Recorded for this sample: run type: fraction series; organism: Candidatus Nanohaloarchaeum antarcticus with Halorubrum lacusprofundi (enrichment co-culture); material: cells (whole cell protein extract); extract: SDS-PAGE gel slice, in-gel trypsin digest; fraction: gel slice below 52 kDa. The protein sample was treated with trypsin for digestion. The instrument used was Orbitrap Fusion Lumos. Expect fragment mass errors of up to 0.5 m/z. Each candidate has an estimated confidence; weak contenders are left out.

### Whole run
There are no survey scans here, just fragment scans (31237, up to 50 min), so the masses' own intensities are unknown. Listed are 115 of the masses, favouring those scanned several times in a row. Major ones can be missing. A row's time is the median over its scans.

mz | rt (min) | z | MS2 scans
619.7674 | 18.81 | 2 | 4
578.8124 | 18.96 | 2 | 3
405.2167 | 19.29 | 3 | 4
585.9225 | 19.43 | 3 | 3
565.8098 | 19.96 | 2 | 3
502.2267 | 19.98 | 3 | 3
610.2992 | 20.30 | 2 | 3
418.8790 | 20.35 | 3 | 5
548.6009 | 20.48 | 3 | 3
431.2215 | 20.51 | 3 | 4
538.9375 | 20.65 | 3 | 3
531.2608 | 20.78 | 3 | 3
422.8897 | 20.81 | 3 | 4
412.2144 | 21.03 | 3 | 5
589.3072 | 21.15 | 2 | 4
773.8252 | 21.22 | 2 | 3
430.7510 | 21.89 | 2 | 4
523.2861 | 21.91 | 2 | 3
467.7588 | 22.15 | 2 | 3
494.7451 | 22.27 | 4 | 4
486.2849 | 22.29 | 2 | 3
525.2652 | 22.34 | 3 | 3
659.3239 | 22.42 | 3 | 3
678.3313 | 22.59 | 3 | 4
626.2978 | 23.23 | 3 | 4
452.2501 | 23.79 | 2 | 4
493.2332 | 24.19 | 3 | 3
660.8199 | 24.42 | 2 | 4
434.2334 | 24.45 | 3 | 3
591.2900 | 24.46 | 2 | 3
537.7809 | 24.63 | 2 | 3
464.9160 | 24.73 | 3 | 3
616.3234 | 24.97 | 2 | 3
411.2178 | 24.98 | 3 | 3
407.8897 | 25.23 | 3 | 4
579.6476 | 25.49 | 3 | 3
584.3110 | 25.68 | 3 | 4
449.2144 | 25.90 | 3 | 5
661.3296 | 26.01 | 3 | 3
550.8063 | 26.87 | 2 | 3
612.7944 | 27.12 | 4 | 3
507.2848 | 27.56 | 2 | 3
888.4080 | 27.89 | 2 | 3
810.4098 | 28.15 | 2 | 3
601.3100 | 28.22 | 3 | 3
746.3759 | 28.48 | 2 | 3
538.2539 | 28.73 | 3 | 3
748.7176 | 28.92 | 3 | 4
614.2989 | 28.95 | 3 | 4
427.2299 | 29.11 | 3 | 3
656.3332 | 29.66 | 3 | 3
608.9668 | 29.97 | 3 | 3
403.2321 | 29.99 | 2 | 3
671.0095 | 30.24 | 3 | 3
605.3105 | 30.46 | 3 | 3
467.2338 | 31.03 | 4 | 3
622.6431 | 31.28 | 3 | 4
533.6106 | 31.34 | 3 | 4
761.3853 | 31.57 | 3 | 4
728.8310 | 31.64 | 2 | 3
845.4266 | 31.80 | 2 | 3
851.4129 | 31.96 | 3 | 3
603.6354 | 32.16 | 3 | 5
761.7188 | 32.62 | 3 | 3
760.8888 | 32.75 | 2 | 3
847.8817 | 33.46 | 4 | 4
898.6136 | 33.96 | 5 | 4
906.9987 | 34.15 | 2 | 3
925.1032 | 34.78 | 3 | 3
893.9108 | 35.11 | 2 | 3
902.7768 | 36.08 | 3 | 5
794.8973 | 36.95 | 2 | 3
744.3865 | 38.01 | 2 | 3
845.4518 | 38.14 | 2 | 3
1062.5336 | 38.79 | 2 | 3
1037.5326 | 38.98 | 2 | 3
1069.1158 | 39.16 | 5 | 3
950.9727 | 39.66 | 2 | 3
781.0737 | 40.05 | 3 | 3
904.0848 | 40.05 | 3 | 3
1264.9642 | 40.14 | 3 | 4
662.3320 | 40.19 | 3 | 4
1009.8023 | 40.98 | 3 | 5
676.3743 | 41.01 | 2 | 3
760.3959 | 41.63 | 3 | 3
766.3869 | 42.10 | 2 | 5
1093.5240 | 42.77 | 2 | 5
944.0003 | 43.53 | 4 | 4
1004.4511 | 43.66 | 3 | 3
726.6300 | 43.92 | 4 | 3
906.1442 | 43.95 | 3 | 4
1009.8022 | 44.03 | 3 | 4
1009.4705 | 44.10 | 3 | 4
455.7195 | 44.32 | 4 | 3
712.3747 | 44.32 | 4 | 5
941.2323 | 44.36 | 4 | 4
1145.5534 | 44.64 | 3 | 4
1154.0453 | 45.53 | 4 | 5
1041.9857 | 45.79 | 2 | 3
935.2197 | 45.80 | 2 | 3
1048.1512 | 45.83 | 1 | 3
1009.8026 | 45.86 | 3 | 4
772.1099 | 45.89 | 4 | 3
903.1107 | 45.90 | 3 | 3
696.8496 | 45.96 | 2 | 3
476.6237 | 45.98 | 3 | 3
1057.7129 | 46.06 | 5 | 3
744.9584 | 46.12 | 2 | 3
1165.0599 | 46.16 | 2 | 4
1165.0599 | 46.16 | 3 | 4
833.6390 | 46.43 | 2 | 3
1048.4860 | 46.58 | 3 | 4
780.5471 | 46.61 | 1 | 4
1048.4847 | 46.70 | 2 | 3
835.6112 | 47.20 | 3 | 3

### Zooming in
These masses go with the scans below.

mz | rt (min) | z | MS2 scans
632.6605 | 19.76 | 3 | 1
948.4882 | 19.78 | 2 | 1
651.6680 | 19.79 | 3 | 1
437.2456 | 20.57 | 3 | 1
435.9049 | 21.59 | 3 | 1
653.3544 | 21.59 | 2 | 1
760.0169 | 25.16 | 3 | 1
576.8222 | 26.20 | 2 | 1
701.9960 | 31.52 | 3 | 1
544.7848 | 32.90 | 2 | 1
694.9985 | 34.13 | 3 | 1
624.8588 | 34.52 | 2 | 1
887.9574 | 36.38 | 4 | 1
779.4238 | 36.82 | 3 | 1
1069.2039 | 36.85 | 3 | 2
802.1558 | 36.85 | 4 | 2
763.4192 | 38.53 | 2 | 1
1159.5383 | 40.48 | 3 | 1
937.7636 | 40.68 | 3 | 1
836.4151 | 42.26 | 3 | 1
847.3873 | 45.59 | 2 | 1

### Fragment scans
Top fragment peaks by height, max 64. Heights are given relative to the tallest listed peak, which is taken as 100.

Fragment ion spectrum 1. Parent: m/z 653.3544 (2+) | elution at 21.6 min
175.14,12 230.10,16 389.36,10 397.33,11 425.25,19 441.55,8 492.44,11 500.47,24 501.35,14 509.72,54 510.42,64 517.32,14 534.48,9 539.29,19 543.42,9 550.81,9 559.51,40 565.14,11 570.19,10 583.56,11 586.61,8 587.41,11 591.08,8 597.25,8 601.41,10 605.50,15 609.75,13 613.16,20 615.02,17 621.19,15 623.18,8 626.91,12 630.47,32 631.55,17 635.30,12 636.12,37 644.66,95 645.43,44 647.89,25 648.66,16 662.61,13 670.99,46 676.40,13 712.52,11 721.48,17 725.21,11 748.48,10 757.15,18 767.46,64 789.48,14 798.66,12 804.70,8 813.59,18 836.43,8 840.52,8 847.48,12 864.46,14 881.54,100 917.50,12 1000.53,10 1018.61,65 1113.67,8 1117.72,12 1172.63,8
Assignment: STVHNHLQTLR (very high, 99%)
Assigned peaks: 175.14 y1+; 389.36 y3+; 397.33 a4+; 425.25 b4+; 441.55 y7++; 509.72 y8++ or b9++; 517.32 y4+; 539.29 b5+; 559.51 y9++; 630.47 y5+; 631.55 y5+ isotope; 644.66 parent-H2O++; 676.40 b6+; 767.46 y6+; 789.48 b7+; 864.46 y7-NH3+; 881.54 y7+; 917.50 b8+; 1000.53 b9-H2O+; 1018.61 y8+; 1113.67 b10-H2O+; 1117.72 y9+

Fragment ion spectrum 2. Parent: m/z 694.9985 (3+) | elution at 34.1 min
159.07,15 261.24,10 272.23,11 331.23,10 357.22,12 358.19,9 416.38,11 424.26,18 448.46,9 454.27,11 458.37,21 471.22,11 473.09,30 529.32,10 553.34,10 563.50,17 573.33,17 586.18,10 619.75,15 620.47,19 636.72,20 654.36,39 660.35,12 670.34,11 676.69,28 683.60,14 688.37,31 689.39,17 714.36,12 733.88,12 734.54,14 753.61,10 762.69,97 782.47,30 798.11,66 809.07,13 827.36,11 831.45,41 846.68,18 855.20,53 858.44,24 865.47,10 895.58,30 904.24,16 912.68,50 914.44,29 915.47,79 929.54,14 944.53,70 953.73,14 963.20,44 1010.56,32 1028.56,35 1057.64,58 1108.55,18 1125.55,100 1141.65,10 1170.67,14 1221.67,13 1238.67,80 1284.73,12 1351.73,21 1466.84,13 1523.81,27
Assignment: SATDNAGDIIDDLKTEYNK (very high, 99%)
Assigned peaks: 159.07 b2+; 261.24 y2+; 357.22 b4-H2O+; 424.26 y3+; 448.46 y7++; 553.34 y4+; 563.50 y9++; 619.75 y10++; 654.36 y5+; 676.69 y11++; 714.36 b8-H2O+; 733.88 y12++; 753.61 y13-H2O++; 762.69 y13++; 782.47 y6+; 798.11 y14++; 827.36 b9-H2O+; 855.20 y15++; 895.58 y7+; 912.68 y16++; 963.20 y17++; 1010.56 y8+; 1108.55 y9-NH3+; 1125.55 y9+; 1221.67 y10-NH3+; 1238.67 y10+; 1351.73 y11+; 1466.84 y12+; 1523.81 y13+

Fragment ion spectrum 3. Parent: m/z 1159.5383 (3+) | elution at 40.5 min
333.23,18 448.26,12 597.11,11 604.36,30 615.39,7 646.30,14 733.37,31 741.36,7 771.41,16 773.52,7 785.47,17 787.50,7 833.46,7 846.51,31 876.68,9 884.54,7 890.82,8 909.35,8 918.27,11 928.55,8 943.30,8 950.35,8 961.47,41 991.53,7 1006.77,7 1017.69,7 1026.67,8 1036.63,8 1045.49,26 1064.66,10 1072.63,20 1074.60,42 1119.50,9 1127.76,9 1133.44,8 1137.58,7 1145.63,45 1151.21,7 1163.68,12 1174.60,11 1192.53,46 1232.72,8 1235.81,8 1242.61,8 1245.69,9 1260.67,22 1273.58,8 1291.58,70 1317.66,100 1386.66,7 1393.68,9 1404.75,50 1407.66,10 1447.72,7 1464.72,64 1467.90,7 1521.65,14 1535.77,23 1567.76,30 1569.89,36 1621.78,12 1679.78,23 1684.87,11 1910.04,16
Assignment: KEEIDGDEEFVLYTEGSAFGDALDIEGVDASR (very high, 99%)
Assigned peaks: 333.23 y3+; 448.26 y4+; 597.11 b10++; 604.36 y6+; 615.39 b5+; 646.30 b11++; 733.37 y7+; 787.50 b7+; 846.51 y8+; 961.47 y9+; 1045.49 b9+; 1074.60 y10+; 1145.63 y11+; 1174.60 b10-H2O+; 1192.53 b10+; 1242.61 y12-H2O+; 1260.67 y12+; 1273.58 b11-H2O+; 1291.58 b11+; 1317.66 y13+; 1386.66 b12-H2O+; 1404.75 b12+; 1447.72 y14-NH3+; 1464.72 y14+; 1535.77 y15+; 1567.76 b13+; 1679.78 y17+; 1910.04 y19+

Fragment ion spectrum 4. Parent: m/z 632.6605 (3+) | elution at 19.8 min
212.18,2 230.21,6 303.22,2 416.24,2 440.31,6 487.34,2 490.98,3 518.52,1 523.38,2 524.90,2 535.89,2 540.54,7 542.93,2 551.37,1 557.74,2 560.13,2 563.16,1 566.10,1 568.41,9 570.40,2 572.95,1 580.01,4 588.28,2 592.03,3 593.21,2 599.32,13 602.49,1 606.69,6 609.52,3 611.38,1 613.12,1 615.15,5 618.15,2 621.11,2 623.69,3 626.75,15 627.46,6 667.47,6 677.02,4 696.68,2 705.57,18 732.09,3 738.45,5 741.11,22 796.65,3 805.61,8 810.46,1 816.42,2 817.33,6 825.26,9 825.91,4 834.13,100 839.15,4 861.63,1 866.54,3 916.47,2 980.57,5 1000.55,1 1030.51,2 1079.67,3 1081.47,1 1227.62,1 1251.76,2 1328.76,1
Assignment: TKGEAGTGDVNQAVKHQR (very high, 99%)
Assigned peaks: 230.21 b2+; 416.24 b4+; 440.31 y3+; 487.34 b5+; 490.98 y8++; 540.54 y9++; 568.41 y4+; 580.01 b12++; 599.32 y17+++; 667.47 y5+; 677.02 y12++; 705.57 y13++; 732.09 y14-H2O++; 738.45 y6+; 741.11 y14++; 805.61 y15++; 817.33 b9+; 825.26 y16-H2O++ or y16-NH3++; 834.13 y16++; 866.54 y7+; 916.47 b10+; 980.57 y8+; 1030.51 b11+; 1079.67 y9+; 1251.76 y11+

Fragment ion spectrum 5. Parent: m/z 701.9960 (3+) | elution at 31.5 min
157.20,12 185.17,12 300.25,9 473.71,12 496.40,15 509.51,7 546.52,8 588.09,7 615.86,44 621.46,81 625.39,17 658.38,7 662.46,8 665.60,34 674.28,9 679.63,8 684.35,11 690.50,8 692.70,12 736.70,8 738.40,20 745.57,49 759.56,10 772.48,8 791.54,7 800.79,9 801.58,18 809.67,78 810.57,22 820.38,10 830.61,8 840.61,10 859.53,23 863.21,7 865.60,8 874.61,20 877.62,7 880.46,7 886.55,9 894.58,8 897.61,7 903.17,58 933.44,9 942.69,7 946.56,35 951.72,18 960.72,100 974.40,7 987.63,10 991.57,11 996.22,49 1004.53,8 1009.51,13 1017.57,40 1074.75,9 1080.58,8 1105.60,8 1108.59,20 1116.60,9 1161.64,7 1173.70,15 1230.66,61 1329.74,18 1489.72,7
Assignment: LADGEEC[+57.0215]VGGVAHAIETGYR (very high, 99%)
Assigned peaks: 157.20 a2+ or y1-H2O+; 185.17 b2+; 300.25 b3+; 496.40 y4+; 509.51 y9++; 615.86 y12++; 625.39 y5+; 665.60 y13++; 738.40 y6+; 745.57 y14++; 791.54 y7-H2O+; 809.67 y7+ or y15++; 865.60 y16-H2O++; 874.61 y16++; 903.17 y17++; 946.56 y8+; 951.72 y18-H2O++; 960.72 y18++; 996.22 y19++; 1017.57 y9+; 1116.60 y10+; 1173.70 y11+; 1230.66 y12+; 1329.74 y13+; 1489.72 y14+

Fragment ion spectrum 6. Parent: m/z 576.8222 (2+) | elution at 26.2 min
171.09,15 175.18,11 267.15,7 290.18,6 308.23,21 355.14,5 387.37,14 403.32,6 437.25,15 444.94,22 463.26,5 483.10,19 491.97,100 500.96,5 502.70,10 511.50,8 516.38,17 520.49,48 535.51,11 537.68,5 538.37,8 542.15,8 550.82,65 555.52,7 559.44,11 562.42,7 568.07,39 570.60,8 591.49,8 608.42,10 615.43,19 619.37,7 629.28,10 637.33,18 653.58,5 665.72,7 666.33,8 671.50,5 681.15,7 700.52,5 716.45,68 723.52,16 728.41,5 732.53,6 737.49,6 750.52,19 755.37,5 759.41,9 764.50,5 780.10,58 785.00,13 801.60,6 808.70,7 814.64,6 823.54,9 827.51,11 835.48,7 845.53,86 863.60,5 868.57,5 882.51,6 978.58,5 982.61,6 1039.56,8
Assignment: LGHETVLIDR (very high, 99%)
Assigned peaks: 171.09 b2+; 175.18 y1+; 308.23 b3+; 403.32 y3+; 437.25 b4+; 491.97 y8++; 511.50 y9-H2O++; 516.38 y4+; 520.49 y9++; 538.37 b5+; 568.07 parent-H2O++; 615.43 y5+; 619.37 b6-H2O+; 637.33 b6+; 716.45 y6+; 732.53 b7-H2O+; 750.52 b7+; 827.51 y7-H2O+; 845.53 y7+; 863.60 b8+; 978.58 b9+; 982.61 y8+; 1039.56 y9+

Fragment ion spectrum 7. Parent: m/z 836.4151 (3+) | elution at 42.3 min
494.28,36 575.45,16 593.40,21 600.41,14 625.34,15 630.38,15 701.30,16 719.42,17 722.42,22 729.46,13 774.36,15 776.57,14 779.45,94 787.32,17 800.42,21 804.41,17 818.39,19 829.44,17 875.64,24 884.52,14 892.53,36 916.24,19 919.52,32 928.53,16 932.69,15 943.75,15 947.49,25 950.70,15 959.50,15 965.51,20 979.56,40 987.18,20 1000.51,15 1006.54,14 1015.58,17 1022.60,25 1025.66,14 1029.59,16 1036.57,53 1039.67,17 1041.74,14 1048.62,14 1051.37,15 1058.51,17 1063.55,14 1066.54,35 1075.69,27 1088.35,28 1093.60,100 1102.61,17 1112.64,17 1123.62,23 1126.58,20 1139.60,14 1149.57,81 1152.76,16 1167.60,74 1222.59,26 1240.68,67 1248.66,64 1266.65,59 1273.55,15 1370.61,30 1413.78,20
Assignment: TTFVFAHDFTVFGGSLGEVFAEK via the M+1 peak (very high, 99%)
Assigned peaks: 494.28 y4+; 593.40 y5+; 722.42 y6+; 779.45 y7+; 804.41 b7+; 892.53 y8+; 919.52 b8+; 979.56 y9+; 1029.59 y19++; 1036.57 y10+; 1066.54 b9+; 1093.60 y11+; 1139.60 a10+; 1149.57 b10-H2O+; 1152.76 y21++; 1167.60 b10+; 1240.68 y12+; 1248.66 b11-H2O+; 1266.65 b11+; 1413.78 b12+

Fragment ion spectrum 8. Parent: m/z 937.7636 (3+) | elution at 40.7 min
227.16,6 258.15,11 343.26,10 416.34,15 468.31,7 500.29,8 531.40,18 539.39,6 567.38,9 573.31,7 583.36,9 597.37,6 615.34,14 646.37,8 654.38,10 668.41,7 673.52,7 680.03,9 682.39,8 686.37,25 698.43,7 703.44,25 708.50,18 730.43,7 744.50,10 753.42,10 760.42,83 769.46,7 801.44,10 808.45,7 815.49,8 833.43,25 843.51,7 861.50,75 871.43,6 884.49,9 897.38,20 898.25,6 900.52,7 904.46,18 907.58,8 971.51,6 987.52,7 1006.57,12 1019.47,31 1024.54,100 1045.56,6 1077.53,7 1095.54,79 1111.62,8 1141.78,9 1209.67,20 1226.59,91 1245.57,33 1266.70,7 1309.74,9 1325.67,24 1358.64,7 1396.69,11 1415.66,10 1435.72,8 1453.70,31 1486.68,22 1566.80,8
Assignment: AADIEDAFADPEIGAVMAYTGGDDQIR (very high, 99%)
Assigned peaks: 258.15 b3+; 343.26 a4+; 416.34 y3+; 500.29 b5+; 531.40 y4+; 597.37 b6-H2O+; 615.34 b6+; 646.37 y5+; 668.41 b7-H2O+; 680.03 b13++; 686.37 b7+; 703.44 y6+; 708.50 b14++; 760.42 y7+; 815.49 b8-H2O+; 833.43 b8+; 843.51 y8-H2O+; 861.50 y8+; 897.38 y17++; 904.46 b9+; 1006.57 y9-H2O+; 1019.47 b10+; 1024.54 y9+; 1077.53 y10-H2O+; 1095.54 y10+; 1209.67 y11-NH3+; 1226.59 y11+; 1245.57 b12+; 1325.67 y12+; 1358.64 b13+; 1396.69 y13+; 1415.66 b14+; 1435.72 y14-H2O+; 1453.70 y14+; 1486.68 b15+; 1566.80 y15+

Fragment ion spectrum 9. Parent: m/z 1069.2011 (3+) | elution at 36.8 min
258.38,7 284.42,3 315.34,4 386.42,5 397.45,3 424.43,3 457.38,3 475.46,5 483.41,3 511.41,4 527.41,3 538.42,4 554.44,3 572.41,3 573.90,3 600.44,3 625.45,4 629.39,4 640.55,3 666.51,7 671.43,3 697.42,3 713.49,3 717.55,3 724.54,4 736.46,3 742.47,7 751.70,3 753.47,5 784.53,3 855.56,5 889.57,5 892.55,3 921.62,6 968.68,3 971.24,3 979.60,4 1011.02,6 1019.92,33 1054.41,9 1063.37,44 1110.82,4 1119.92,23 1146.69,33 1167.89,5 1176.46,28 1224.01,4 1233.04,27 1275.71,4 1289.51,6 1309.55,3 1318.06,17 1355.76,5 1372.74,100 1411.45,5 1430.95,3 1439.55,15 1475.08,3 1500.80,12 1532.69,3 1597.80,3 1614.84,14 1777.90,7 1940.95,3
Assignment: AADAGADGLLLISPYYNKPEPQGFLEHYR (very high, 99%)
Assigned peaks: 258.38 b3+; 386.42 b5+; 475.46 y3+; 554.44 b7-H2O+; 572.41 b7+; 573.90 y9++; 629.39 b8+; 717.55 y5+; 724.54 b9-H2O+; 742.47 b9+; 855.56 b10+; 889.57 y14++; 921.62 y7+; 968.68 b11+; 971.24 y15++; 1019.92 y16++; 1054.41 y17-H2O++; 1110.82 y18-H2O++; 1119.92 y18++; 1146.69 y9+; 1176.46 y19++; 1233.04 y20++; 1275.71 y10+; 1289.51 y21++; 1318.06 y22++; 1355.76 y11-NH3+; 1372.74 y11+; 1439.55 y25++; 1475.08 y26++; 1500.80 y12+; 1532.69 y27++; 1597.80 y13-NH3+; 1614.84 y13+; 1777.90 y14+; 1940.95 y15+

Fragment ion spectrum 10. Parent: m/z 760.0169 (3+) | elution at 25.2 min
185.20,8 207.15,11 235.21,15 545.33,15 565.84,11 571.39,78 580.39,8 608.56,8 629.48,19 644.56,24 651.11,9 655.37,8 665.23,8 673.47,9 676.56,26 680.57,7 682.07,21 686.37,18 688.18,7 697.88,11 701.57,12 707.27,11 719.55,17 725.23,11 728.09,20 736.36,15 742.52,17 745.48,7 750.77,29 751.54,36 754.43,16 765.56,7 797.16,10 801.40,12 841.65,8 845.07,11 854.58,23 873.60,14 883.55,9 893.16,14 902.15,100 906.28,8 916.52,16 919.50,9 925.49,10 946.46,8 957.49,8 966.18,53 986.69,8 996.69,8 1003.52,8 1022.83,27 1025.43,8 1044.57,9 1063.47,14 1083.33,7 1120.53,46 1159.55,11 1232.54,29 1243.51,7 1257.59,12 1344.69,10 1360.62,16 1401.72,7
Assignment: AYLKGSEQGSHGFDDDPAVER (very high, 99%)
Assigned peaks: 207.15 a2+; 235.21 b2+; 571.39 y5+; 608.56 b12++; 629.48 y11++; 644.56 y18+++; 682.07 b13++; 686.37 y6+; 701.57 y13++; 754.43 parent-H2O+++; 765.56 y14++; 797.16 b15++; 801.40 y7+; 854.58 b16++; 873.60 y16++; 902.15 y17++; 916.52 y8+ or b9-H2O+; 966.18 y18++; 1003.52 b10-H2O+; 1022.83 y19++; 1063.47 y9+; 1120.53 y10+; 1257.59 y11+; 1344.69 y12+; 1401.72 y13+

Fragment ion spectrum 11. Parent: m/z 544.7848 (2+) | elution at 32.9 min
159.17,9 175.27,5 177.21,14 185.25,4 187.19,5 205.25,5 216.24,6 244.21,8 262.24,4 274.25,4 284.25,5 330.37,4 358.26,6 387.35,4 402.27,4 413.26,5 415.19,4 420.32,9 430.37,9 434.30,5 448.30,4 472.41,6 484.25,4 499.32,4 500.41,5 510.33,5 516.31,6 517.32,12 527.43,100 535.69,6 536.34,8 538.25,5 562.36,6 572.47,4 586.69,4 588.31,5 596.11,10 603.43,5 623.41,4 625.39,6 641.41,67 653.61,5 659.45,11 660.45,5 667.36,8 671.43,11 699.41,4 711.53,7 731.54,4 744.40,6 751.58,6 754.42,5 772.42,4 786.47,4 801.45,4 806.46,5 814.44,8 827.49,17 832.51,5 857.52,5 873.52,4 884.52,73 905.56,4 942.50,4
Assignment: GFGWNPGVVR (very high, 99%)
Assigned peaks: 159.17 immonium W; 175.27 y1+; 177.21 a2+; 187.19 b2-H2O+; 205.25 b2+; 244.21 b3-H2O+; 262.24 b3+; 274.25 y2+; 420.32 a4+; 430.37 y4+; 448.30 b4+; 510.33 y5-NH3+; 527.43 y5+; 562.36 b5+; 623.41 y6-H2O+; 641.41 y6+; 659.45 b6+; 660.45 b6+ isotope; 699.41 b7-NH3+; 827.49 y7+; 884.52 y8+

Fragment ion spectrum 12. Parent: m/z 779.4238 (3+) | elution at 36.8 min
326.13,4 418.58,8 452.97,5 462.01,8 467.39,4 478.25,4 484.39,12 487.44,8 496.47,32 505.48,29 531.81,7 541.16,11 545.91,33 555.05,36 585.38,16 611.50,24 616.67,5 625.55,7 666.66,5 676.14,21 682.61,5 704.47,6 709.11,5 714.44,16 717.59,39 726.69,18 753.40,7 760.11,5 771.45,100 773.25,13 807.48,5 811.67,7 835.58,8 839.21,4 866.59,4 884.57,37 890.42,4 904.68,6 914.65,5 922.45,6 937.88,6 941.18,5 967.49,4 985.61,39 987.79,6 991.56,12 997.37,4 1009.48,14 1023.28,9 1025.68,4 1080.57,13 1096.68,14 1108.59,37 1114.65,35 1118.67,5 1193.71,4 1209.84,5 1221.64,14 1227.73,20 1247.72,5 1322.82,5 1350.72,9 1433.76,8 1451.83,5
Assignment: no confident match

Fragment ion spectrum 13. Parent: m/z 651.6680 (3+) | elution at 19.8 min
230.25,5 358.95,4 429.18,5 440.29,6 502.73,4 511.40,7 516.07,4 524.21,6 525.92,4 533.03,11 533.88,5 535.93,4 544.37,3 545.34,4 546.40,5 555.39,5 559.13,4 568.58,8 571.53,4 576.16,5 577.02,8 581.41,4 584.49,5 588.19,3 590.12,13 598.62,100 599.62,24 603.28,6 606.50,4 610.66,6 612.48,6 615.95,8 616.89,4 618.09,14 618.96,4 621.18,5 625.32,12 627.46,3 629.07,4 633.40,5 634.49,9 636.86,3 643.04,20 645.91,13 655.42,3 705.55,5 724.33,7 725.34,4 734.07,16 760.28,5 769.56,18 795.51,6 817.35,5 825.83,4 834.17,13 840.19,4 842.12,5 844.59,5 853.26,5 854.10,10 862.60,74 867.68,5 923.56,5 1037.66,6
Compared with scan 4, this peptide measures about 57.02 Da heavier. Recurring here: scan 4's b2+ and y3+. Shifted by that mass: that scan's b5+ to 544.37 (b6+ here), y4+ to 625.32, y5+ to 724.33, y6+ to 795.51, y7+ to 923.56.
Assignment: TKGEAGTGDVNQAVK[+57.0215]HQR (low, 50%); TKGEAGTGDVNQAVKH[+57.0215]QR (low, 40%)
Too few site-determining ions to place the modification firmly.
Assigned peaks under the best match: 230.25 b2+; 440.29 y3+; 544.37 b6+; 618.09 y17+++ or y10-NH3++; 625.32 y4+; 705.55 y12++; 724.33 y5+; 725.34 y5+ isotope; 734.07 y13++; 769.56 y14++; 795.51 y6+; 834.17 y15++; 862.60 y16++; 923.56 y7+; 1037.66 y8+

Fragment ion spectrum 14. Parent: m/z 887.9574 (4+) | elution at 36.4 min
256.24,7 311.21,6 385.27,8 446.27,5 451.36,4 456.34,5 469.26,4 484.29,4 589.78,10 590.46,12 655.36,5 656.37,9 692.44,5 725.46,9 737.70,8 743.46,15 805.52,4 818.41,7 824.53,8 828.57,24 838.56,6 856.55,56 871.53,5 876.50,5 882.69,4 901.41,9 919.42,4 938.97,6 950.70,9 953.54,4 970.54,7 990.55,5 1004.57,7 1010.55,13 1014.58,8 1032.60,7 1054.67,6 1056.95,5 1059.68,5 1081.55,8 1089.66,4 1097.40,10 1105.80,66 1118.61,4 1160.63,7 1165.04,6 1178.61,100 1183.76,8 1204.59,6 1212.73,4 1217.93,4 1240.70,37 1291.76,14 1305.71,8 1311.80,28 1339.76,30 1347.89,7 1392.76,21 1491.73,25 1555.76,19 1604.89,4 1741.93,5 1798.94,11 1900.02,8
Assignment: RLTGVESIPTEGVPNVTGWYTLPAGESFETGKR (very high, 99%)
Assigned peaks: 589.78 y11++; 590.46 y5+; 656.37 b6+; 725.46 b7-H2O+; 743.46 b7+; 824.53 y7+; 828.57 a8+; 838.56 b8-H2O+; 856.55 b8+; 871.53 y15++; 950.70 y17++; 1010.55 y9+; 1054.67 b10+; 1056.95 y19++; 1081.55 y10+; 1105.80 y20++; 1160.63 y11-H2O+; 1178.61 y11+; 1212.73 a12+; 1240.70 b12+; 1291.76 y12+; 1311.80 a13+; 1339.76 b13+; 1392.76 y13+; 1555.76 y14+; 1741.93 y15+; 1798.94 y16+; 1900.02 y17+

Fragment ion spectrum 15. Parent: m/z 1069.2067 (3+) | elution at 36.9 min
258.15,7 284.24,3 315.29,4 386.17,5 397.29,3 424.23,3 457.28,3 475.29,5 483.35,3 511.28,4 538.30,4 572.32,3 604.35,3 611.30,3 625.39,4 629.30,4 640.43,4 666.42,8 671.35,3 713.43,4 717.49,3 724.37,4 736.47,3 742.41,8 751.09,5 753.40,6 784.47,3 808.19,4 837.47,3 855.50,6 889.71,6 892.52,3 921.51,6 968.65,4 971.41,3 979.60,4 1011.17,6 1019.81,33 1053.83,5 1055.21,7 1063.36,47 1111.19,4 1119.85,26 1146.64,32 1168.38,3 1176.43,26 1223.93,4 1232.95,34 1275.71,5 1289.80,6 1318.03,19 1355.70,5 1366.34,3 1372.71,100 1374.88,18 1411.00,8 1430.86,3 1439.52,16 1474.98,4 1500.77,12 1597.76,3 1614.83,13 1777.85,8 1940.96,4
Same precursor as scan 9 and at about the same time. Shared peaks include that scan's y15+, y16++, y18++, y19++, y20++, y22++, y25++ and y26++.
Assignment: AADAGADGLLLISPYYNKPEPQGFLEHYR (very high, 99%)
Assigned peaks: 258.15 b3+; 386.17 b5+; 475.29 y3+; 572.32 b7+; 604.35 y4+; 611.30 b8-H2O+; 629.30 b8+; 717.49 y5+; 724.37 b9-H2O+; 742.41 b9+; 751.09 y12++; 808.19 y13++; 837.47 b10-H2O+; 855.50 b10+; 889.71 y14++; 921.51 y7+; 968.65 b11+; 1019.81 y16++; 1119.85 y18++; 1146.64 y9+; 1176.43 y19++; 1232.95 y20++; 1275.71 y10+; 1318.03 y22++; 1355.70 y11-NH3+; 1372.71 y11+; 1374.88 y23++; 1411.00 y24++; 1439.52 y25++; 1474.98 y26++; 1500.77 y12+; 1597.76 y13-NH3+; 1614.83 y13+; 1777.85 y14+; 1940.96 y15+

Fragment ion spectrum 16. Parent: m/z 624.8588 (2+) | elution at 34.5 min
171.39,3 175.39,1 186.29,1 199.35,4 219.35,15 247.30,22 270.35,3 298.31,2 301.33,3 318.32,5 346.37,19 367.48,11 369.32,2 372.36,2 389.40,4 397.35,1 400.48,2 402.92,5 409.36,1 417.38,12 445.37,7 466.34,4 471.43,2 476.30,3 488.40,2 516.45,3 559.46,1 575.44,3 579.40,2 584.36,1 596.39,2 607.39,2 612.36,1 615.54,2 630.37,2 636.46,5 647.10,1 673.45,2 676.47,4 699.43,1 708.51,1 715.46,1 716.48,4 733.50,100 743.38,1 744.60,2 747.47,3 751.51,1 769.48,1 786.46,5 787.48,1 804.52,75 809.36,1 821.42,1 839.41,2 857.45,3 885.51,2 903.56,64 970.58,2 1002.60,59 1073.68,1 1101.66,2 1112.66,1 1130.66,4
Assignment: FVVVAPGIGAYR (very high, 99%)
Assigned peaks: 219.35 a2+; 247.30 b2+; 318.32 a3+; 346.37 b3+; 367.48 y7++; 402.92 y8++; 409.36 y3+; 417.38 a4+; 445.37 b4+; 466.34 y4+; 488.40 a5+; 516.45 b5+; 579.40 y5+; 636.46 y6+; 716.48 y7-NH3+; 733.50 y7+; 786.46 y8-H2O+; 804.52 y8+; 903.56 y9+; 1002.60 y10+

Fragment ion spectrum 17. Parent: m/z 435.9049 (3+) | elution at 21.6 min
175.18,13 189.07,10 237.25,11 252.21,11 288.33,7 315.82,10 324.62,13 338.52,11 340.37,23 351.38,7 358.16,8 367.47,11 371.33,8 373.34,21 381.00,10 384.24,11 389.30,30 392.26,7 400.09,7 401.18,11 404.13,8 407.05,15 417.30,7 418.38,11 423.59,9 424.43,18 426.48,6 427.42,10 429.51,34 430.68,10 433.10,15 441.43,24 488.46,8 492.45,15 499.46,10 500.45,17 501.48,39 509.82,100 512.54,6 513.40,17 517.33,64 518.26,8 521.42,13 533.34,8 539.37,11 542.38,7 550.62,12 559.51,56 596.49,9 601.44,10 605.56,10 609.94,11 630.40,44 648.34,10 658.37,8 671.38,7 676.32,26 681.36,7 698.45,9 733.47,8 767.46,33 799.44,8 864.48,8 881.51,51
Same neutral mass as scan 1, at another charge and at about the same time. The peaks in common include that scan's y1+, y3+, y4+, y5+, y6+, y7+, y7++ and y9++.
Assignment: STVHNHLQTLR (very high, 99%)
Assigned peaks: 175.18 y1+; 189.07 b2+; 315.82 y5++; 340.37 y8+++ or b9+++; 371.33 y3-H2O+; 384.24 y6++; 389.30 y3+; 441.43 y7++; 509.82 y8++ or b9++; 517.33 y4+; 518.26 y4+ isotope; 539.37 b5+; 559.51 y9++; 609.94 y10++; 630.40 y5+; 658.37 b6-H2O+; 676.32 b6+; 767.46 y6+; 864.48 y7-NH3+; 881.51 y7+

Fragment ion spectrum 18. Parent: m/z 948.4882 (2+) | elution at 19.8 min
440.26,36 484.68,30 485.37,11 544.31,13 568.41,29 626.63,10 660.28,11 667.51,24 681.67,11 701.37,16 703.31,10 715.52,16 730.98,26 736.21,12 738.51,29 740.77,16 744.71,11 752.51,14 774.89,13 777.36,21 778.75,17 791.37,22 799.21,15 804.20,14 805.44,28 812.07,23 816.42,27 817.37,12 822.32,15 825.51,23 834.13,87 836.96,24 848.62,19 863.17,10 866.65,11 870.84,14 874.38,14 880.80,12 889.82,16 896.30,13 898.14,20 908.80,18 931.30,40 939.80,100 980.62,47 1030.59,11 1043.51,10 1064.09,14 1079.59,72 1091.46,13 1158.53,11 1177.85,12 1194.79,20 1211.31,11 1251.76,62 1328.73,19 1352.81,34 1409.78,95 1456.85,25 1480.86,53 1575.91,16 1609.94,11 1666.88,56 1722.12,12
Same neutral mass as scan 4, in a different charge state and at about the same time. The peaks in common include scan 4's y5+, y6+, y7+, y8+, y9+, y11+, y15++ and y16++.
Assignment: TKGEAGTGDVNQAVKHQR (very high, 99%)
Assigned peaks: 440.26 y3+; 544.31 b6+; 568.41 y4+; 626.63 y11++; 667.51 y5+; 738.51 y6+; 805.44 y15++; 834.13 y16++; 848.62 y7-H2O+; 866.65 y7+; 898.14 y17++; 939.80 parent-H2O++; 980.62 y8+; 1030.59 b11+; 1079.59 y9+; 1158.53 b12+; 1194.79 y10+; 1251.76 y11+; 1328.73 b14+; 1352.81 y12+; 1409.78 y13+; 1456.85 b15+; 1480.86 y14+; 1575.91 b16-H2O+; 1609.94 y15+; 1666.88 y16+

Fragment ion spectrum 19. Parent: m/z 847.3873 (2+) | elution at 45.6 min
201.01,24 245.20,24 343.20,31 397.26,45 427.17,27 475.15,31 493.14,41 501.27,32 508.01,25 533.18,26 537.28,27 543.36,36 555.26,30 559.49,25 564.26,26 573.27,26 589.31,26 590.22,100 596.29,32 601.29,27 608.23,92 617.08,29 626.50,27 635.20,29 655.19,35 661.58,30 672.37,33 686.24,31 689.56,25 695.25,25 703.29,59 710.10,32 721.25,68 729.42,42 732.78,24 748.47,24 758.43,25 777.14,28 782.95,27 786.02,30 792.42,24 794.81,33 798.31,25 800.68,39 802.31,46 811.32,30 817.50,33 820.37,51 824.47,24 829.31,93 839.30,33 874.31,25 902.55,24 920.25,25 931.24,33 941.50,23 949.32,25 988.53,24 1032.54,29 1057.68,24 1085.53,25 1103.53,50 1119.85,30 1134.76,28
Assignment: none found

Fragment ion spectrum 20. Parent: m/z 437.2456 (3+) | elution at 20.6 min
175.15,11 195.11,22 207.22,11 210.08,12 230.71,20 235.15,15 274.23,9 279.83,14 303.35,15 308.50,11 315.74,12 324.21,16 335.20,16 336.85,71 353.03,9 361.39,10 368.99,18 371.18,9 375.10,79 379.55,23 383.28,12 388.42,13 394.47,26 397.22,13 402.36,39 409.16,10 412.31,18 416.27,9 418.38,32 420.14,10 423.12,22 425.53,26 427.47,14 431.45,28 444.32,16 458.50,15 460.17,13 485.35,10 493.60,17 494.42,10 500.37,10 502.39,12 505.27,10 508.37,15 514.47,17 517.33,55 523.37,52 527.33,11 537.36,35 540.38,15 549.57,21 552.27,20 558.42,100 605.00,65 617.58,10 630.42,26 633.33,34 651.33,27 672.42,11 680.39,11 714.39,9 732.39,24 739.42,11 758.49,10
Assignment: GHEVEKIDVRK (very high, 99%)
Assigned peaks: 195.11 b2+; 315.74 y5++; 324.21 b3+; 336.85 b9+++; 397.22 b7++; 402.36 y3+; 418.38 y10+++; 444.32 y7++; 517.33 y4+; 552.27 b5+; 558.42 y9++; 630.42 y5+; 680.39 b6+; 758.49 y6+

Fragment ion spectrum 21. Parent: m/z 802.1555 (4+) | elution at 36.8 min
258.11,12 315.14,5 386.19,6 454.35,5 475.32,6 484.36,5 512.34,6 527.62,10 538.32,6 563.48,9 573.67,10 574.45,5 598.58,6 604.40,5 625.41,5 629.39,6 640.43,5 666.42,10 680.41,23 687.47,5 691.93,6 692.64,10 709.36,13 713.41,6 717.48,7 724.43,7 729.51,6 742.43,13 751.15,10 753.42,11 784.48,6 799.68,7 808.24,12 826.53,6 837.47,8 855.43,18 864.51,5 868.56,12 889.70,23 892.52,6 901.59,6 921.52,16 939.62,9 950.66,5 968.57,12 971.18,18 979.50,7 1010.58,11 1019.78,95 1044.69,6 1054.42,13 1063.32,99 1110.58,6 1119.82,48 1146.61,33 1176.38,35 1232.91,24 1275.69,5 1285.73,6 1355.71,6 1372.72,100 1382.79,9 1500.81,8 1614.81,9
The same neutral mass as scan 15, at another charge and at about the same time. Shared peaks include that scan's y12++, y13+, y13++, y14++, y16++, y18++, y19++ and y20++.
Assignment: AADAGADGLLLISPYYNKPEPQGFLEHYR (very high, 99%)
Assigned peaks: 258.11 b3+; 386.19 b5+; 475.32 y3+; 604.40 y4+; 629.39 b8+; 680.41 y16+++; 709.36 y17+++; 717.48 y5+; 724.43 b9-H2O+; 742.43 b9+; 751.15 y12++; 784.48 y19+++; 808.24 y13++; 837.47 b10-H2O+; 855.43 b10+; 864.51 y6+; 889.70 y14++; 921.52 y7+; 968.57 b11+; 971.18 y15++; 1010.58 y16-H2O++; 1019.78 y16++; 1063.32 y17++; 1110.58 y18-H2O++; 1119.82 y18++; 1146.61 y9+; 1176.38 y19++; 1232.91 y20++; 1275.69 y10+; 1355.71 y11-NH3+; 1372.72 y11+; 1500.81 y12+; 1614.81 y13+

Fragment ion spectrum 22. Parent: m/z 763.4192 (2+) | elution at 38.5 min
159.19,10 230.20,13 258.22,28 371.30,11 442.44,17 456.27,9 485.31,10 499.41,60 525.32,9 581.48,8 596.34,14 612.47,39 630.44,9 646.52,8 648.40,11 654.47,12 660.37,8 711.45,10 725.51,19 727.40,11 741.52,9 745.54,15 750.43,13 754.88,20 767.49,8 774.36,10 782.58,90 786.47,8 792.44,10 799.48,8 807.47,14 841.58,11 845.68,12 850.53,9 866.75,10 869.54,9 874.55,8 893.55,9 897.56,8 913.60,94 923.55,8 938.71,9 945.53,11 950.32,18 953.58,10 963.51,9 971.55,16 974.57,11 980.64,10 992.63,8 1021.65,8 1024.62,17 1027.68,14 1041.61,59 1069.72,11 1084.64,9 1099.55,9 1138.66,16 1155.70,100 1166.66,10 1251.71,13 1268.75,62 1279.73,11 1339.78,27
Assignment: WALNQMGLIGPGIR (very high, 99%)
Assigned peaks: 230.20 a2+; 258.22 b2+; 371.30 b3+; 442.44 y4+; 485.31 b4+; 499.41 y5+; 596.34 b5-NH3+; 612.47 y6+; 725.51 y7+; 727.40 b6-NH3+; 782.58 y8+; 897.56 b8-NH3+; 913.60 y9+; 1024.62 y10-NH3+; 1027.68 b9+; 1041.61 y10+; 1084.64 b10+; 1138.66 y11-NH3+; 1155.70 y11+; 1251.71 y12-NH3+; 1268.75 y12+; 1339.78 y13+

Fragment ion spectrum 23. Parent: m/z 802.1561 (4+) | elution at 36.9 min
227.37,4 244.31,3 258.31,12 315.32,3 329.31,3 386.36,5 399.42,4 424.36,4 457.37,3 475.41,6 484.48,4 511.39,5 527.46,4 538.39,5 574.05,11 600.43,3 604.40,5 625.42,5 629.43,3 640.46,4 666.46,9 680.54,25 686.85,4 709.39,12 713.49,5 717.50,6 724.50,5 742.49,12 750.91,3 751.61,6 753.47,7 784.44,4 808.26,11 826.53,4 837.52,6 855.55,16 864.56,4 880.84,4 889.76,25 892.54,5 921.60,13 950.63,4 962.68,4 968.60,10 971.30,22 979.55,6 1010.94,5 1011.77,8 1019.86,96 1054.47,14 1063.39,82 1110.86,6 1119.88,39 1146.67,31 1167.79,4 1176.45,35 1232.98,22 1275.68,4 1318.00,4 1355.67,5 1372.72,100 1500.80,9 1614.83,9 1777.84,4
The same precursor as scan 21 and at about the same time. Recurring here: scan 21's y14++, y15++, y16++, y17++, y17+++, y18++, y19++ and y20++.
Assignment: AADAGADGLLLISPYYNKPEPQGFLEHYR (very high, 99%)
Assigned peaks: 258.31 b3+; 329.31 b4+; 386.36 b5+; 475.41 y3+; 574.05 y9++; 604.40 y4+; 629.43 b8+; 686.85 y11++; 709.39 y17+++; 717.50 y5+; 724.50 b9-H2O+; 742.49 b9+; 750.91 y12++; 808.26 y13++; 837.52 b10-H2O+; 855.55 b10+; 864.56 y6+; 889.76 y14++; 921.60 y7+; 950.63 b11-H2O+; 968.60 b11+; 971.30 y15++; 1019.86 y16++; 1054.47 y17-H2O++ or y17-NH3++; 1063.39 y17++; 1119.88 y18++; 1146.67 y9+; 1176.45 y19++; 1232.98 y20++; 1275.68 y10+; 1318.00 y22++; 1355.67 y11-NH3+; 1372.72 y11+; 1500.80 y12+; 1614.83 y13+; 1777.84 y14+

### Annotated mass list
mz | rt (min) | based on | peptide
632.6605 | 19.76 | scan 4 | TKGEAGTGDVNQAVKHQR
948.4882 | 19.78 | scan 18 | TKGEAGTGDVNQAVKHQR
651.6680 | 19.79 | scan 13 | TKGEAGTGDVNQAVK[+57.0215]HQR (site uncertain)
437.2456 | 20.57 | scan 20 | GHEVEKIDVRK
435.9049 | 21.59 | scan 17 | STVHNHLQTLR
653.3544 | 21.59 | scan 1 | STVHNHLQTLR
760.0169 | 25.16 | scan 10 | AYLKGSEQGSHGFDDDPAVER
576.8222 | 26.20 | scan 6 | LGHETVLIDR
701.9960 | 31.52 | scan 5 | LADGEEC[+57.0215]VGGVAHAIETGYR
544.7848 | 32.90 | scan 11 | GFGWNPGVVR
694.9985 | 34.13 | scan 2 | SATDNAGDIIDDLKTEYNK
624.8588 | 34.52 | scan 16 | FVVVAPGIGAYR
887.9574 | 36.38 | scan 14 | RLTGVESIPTEGVPNVTGWYTLPAGESFETGKR
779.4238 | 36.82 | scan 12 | not assigned
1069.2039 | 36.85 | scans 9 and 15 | AADAGADGLLLISPYYNKPEPQGFLEHYR
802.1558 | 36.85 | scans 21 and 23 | AADAGADGLLLISPYYNKPEPQGFLEHYR
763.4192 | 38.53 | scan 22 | WALNQMGLIGPGIR
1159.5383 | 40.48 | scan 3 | KEEIDGDEEFVLYTEGSAFGDALDIEGVDASR
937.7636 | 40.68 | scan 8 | AADIEDAFADPEIGAVMAYTGGDDQIR
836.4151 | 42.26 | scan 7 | TTFVFAHDFTVFGGSLGEVFAEK via the M+1 peak
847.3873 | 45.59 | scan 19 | not assigned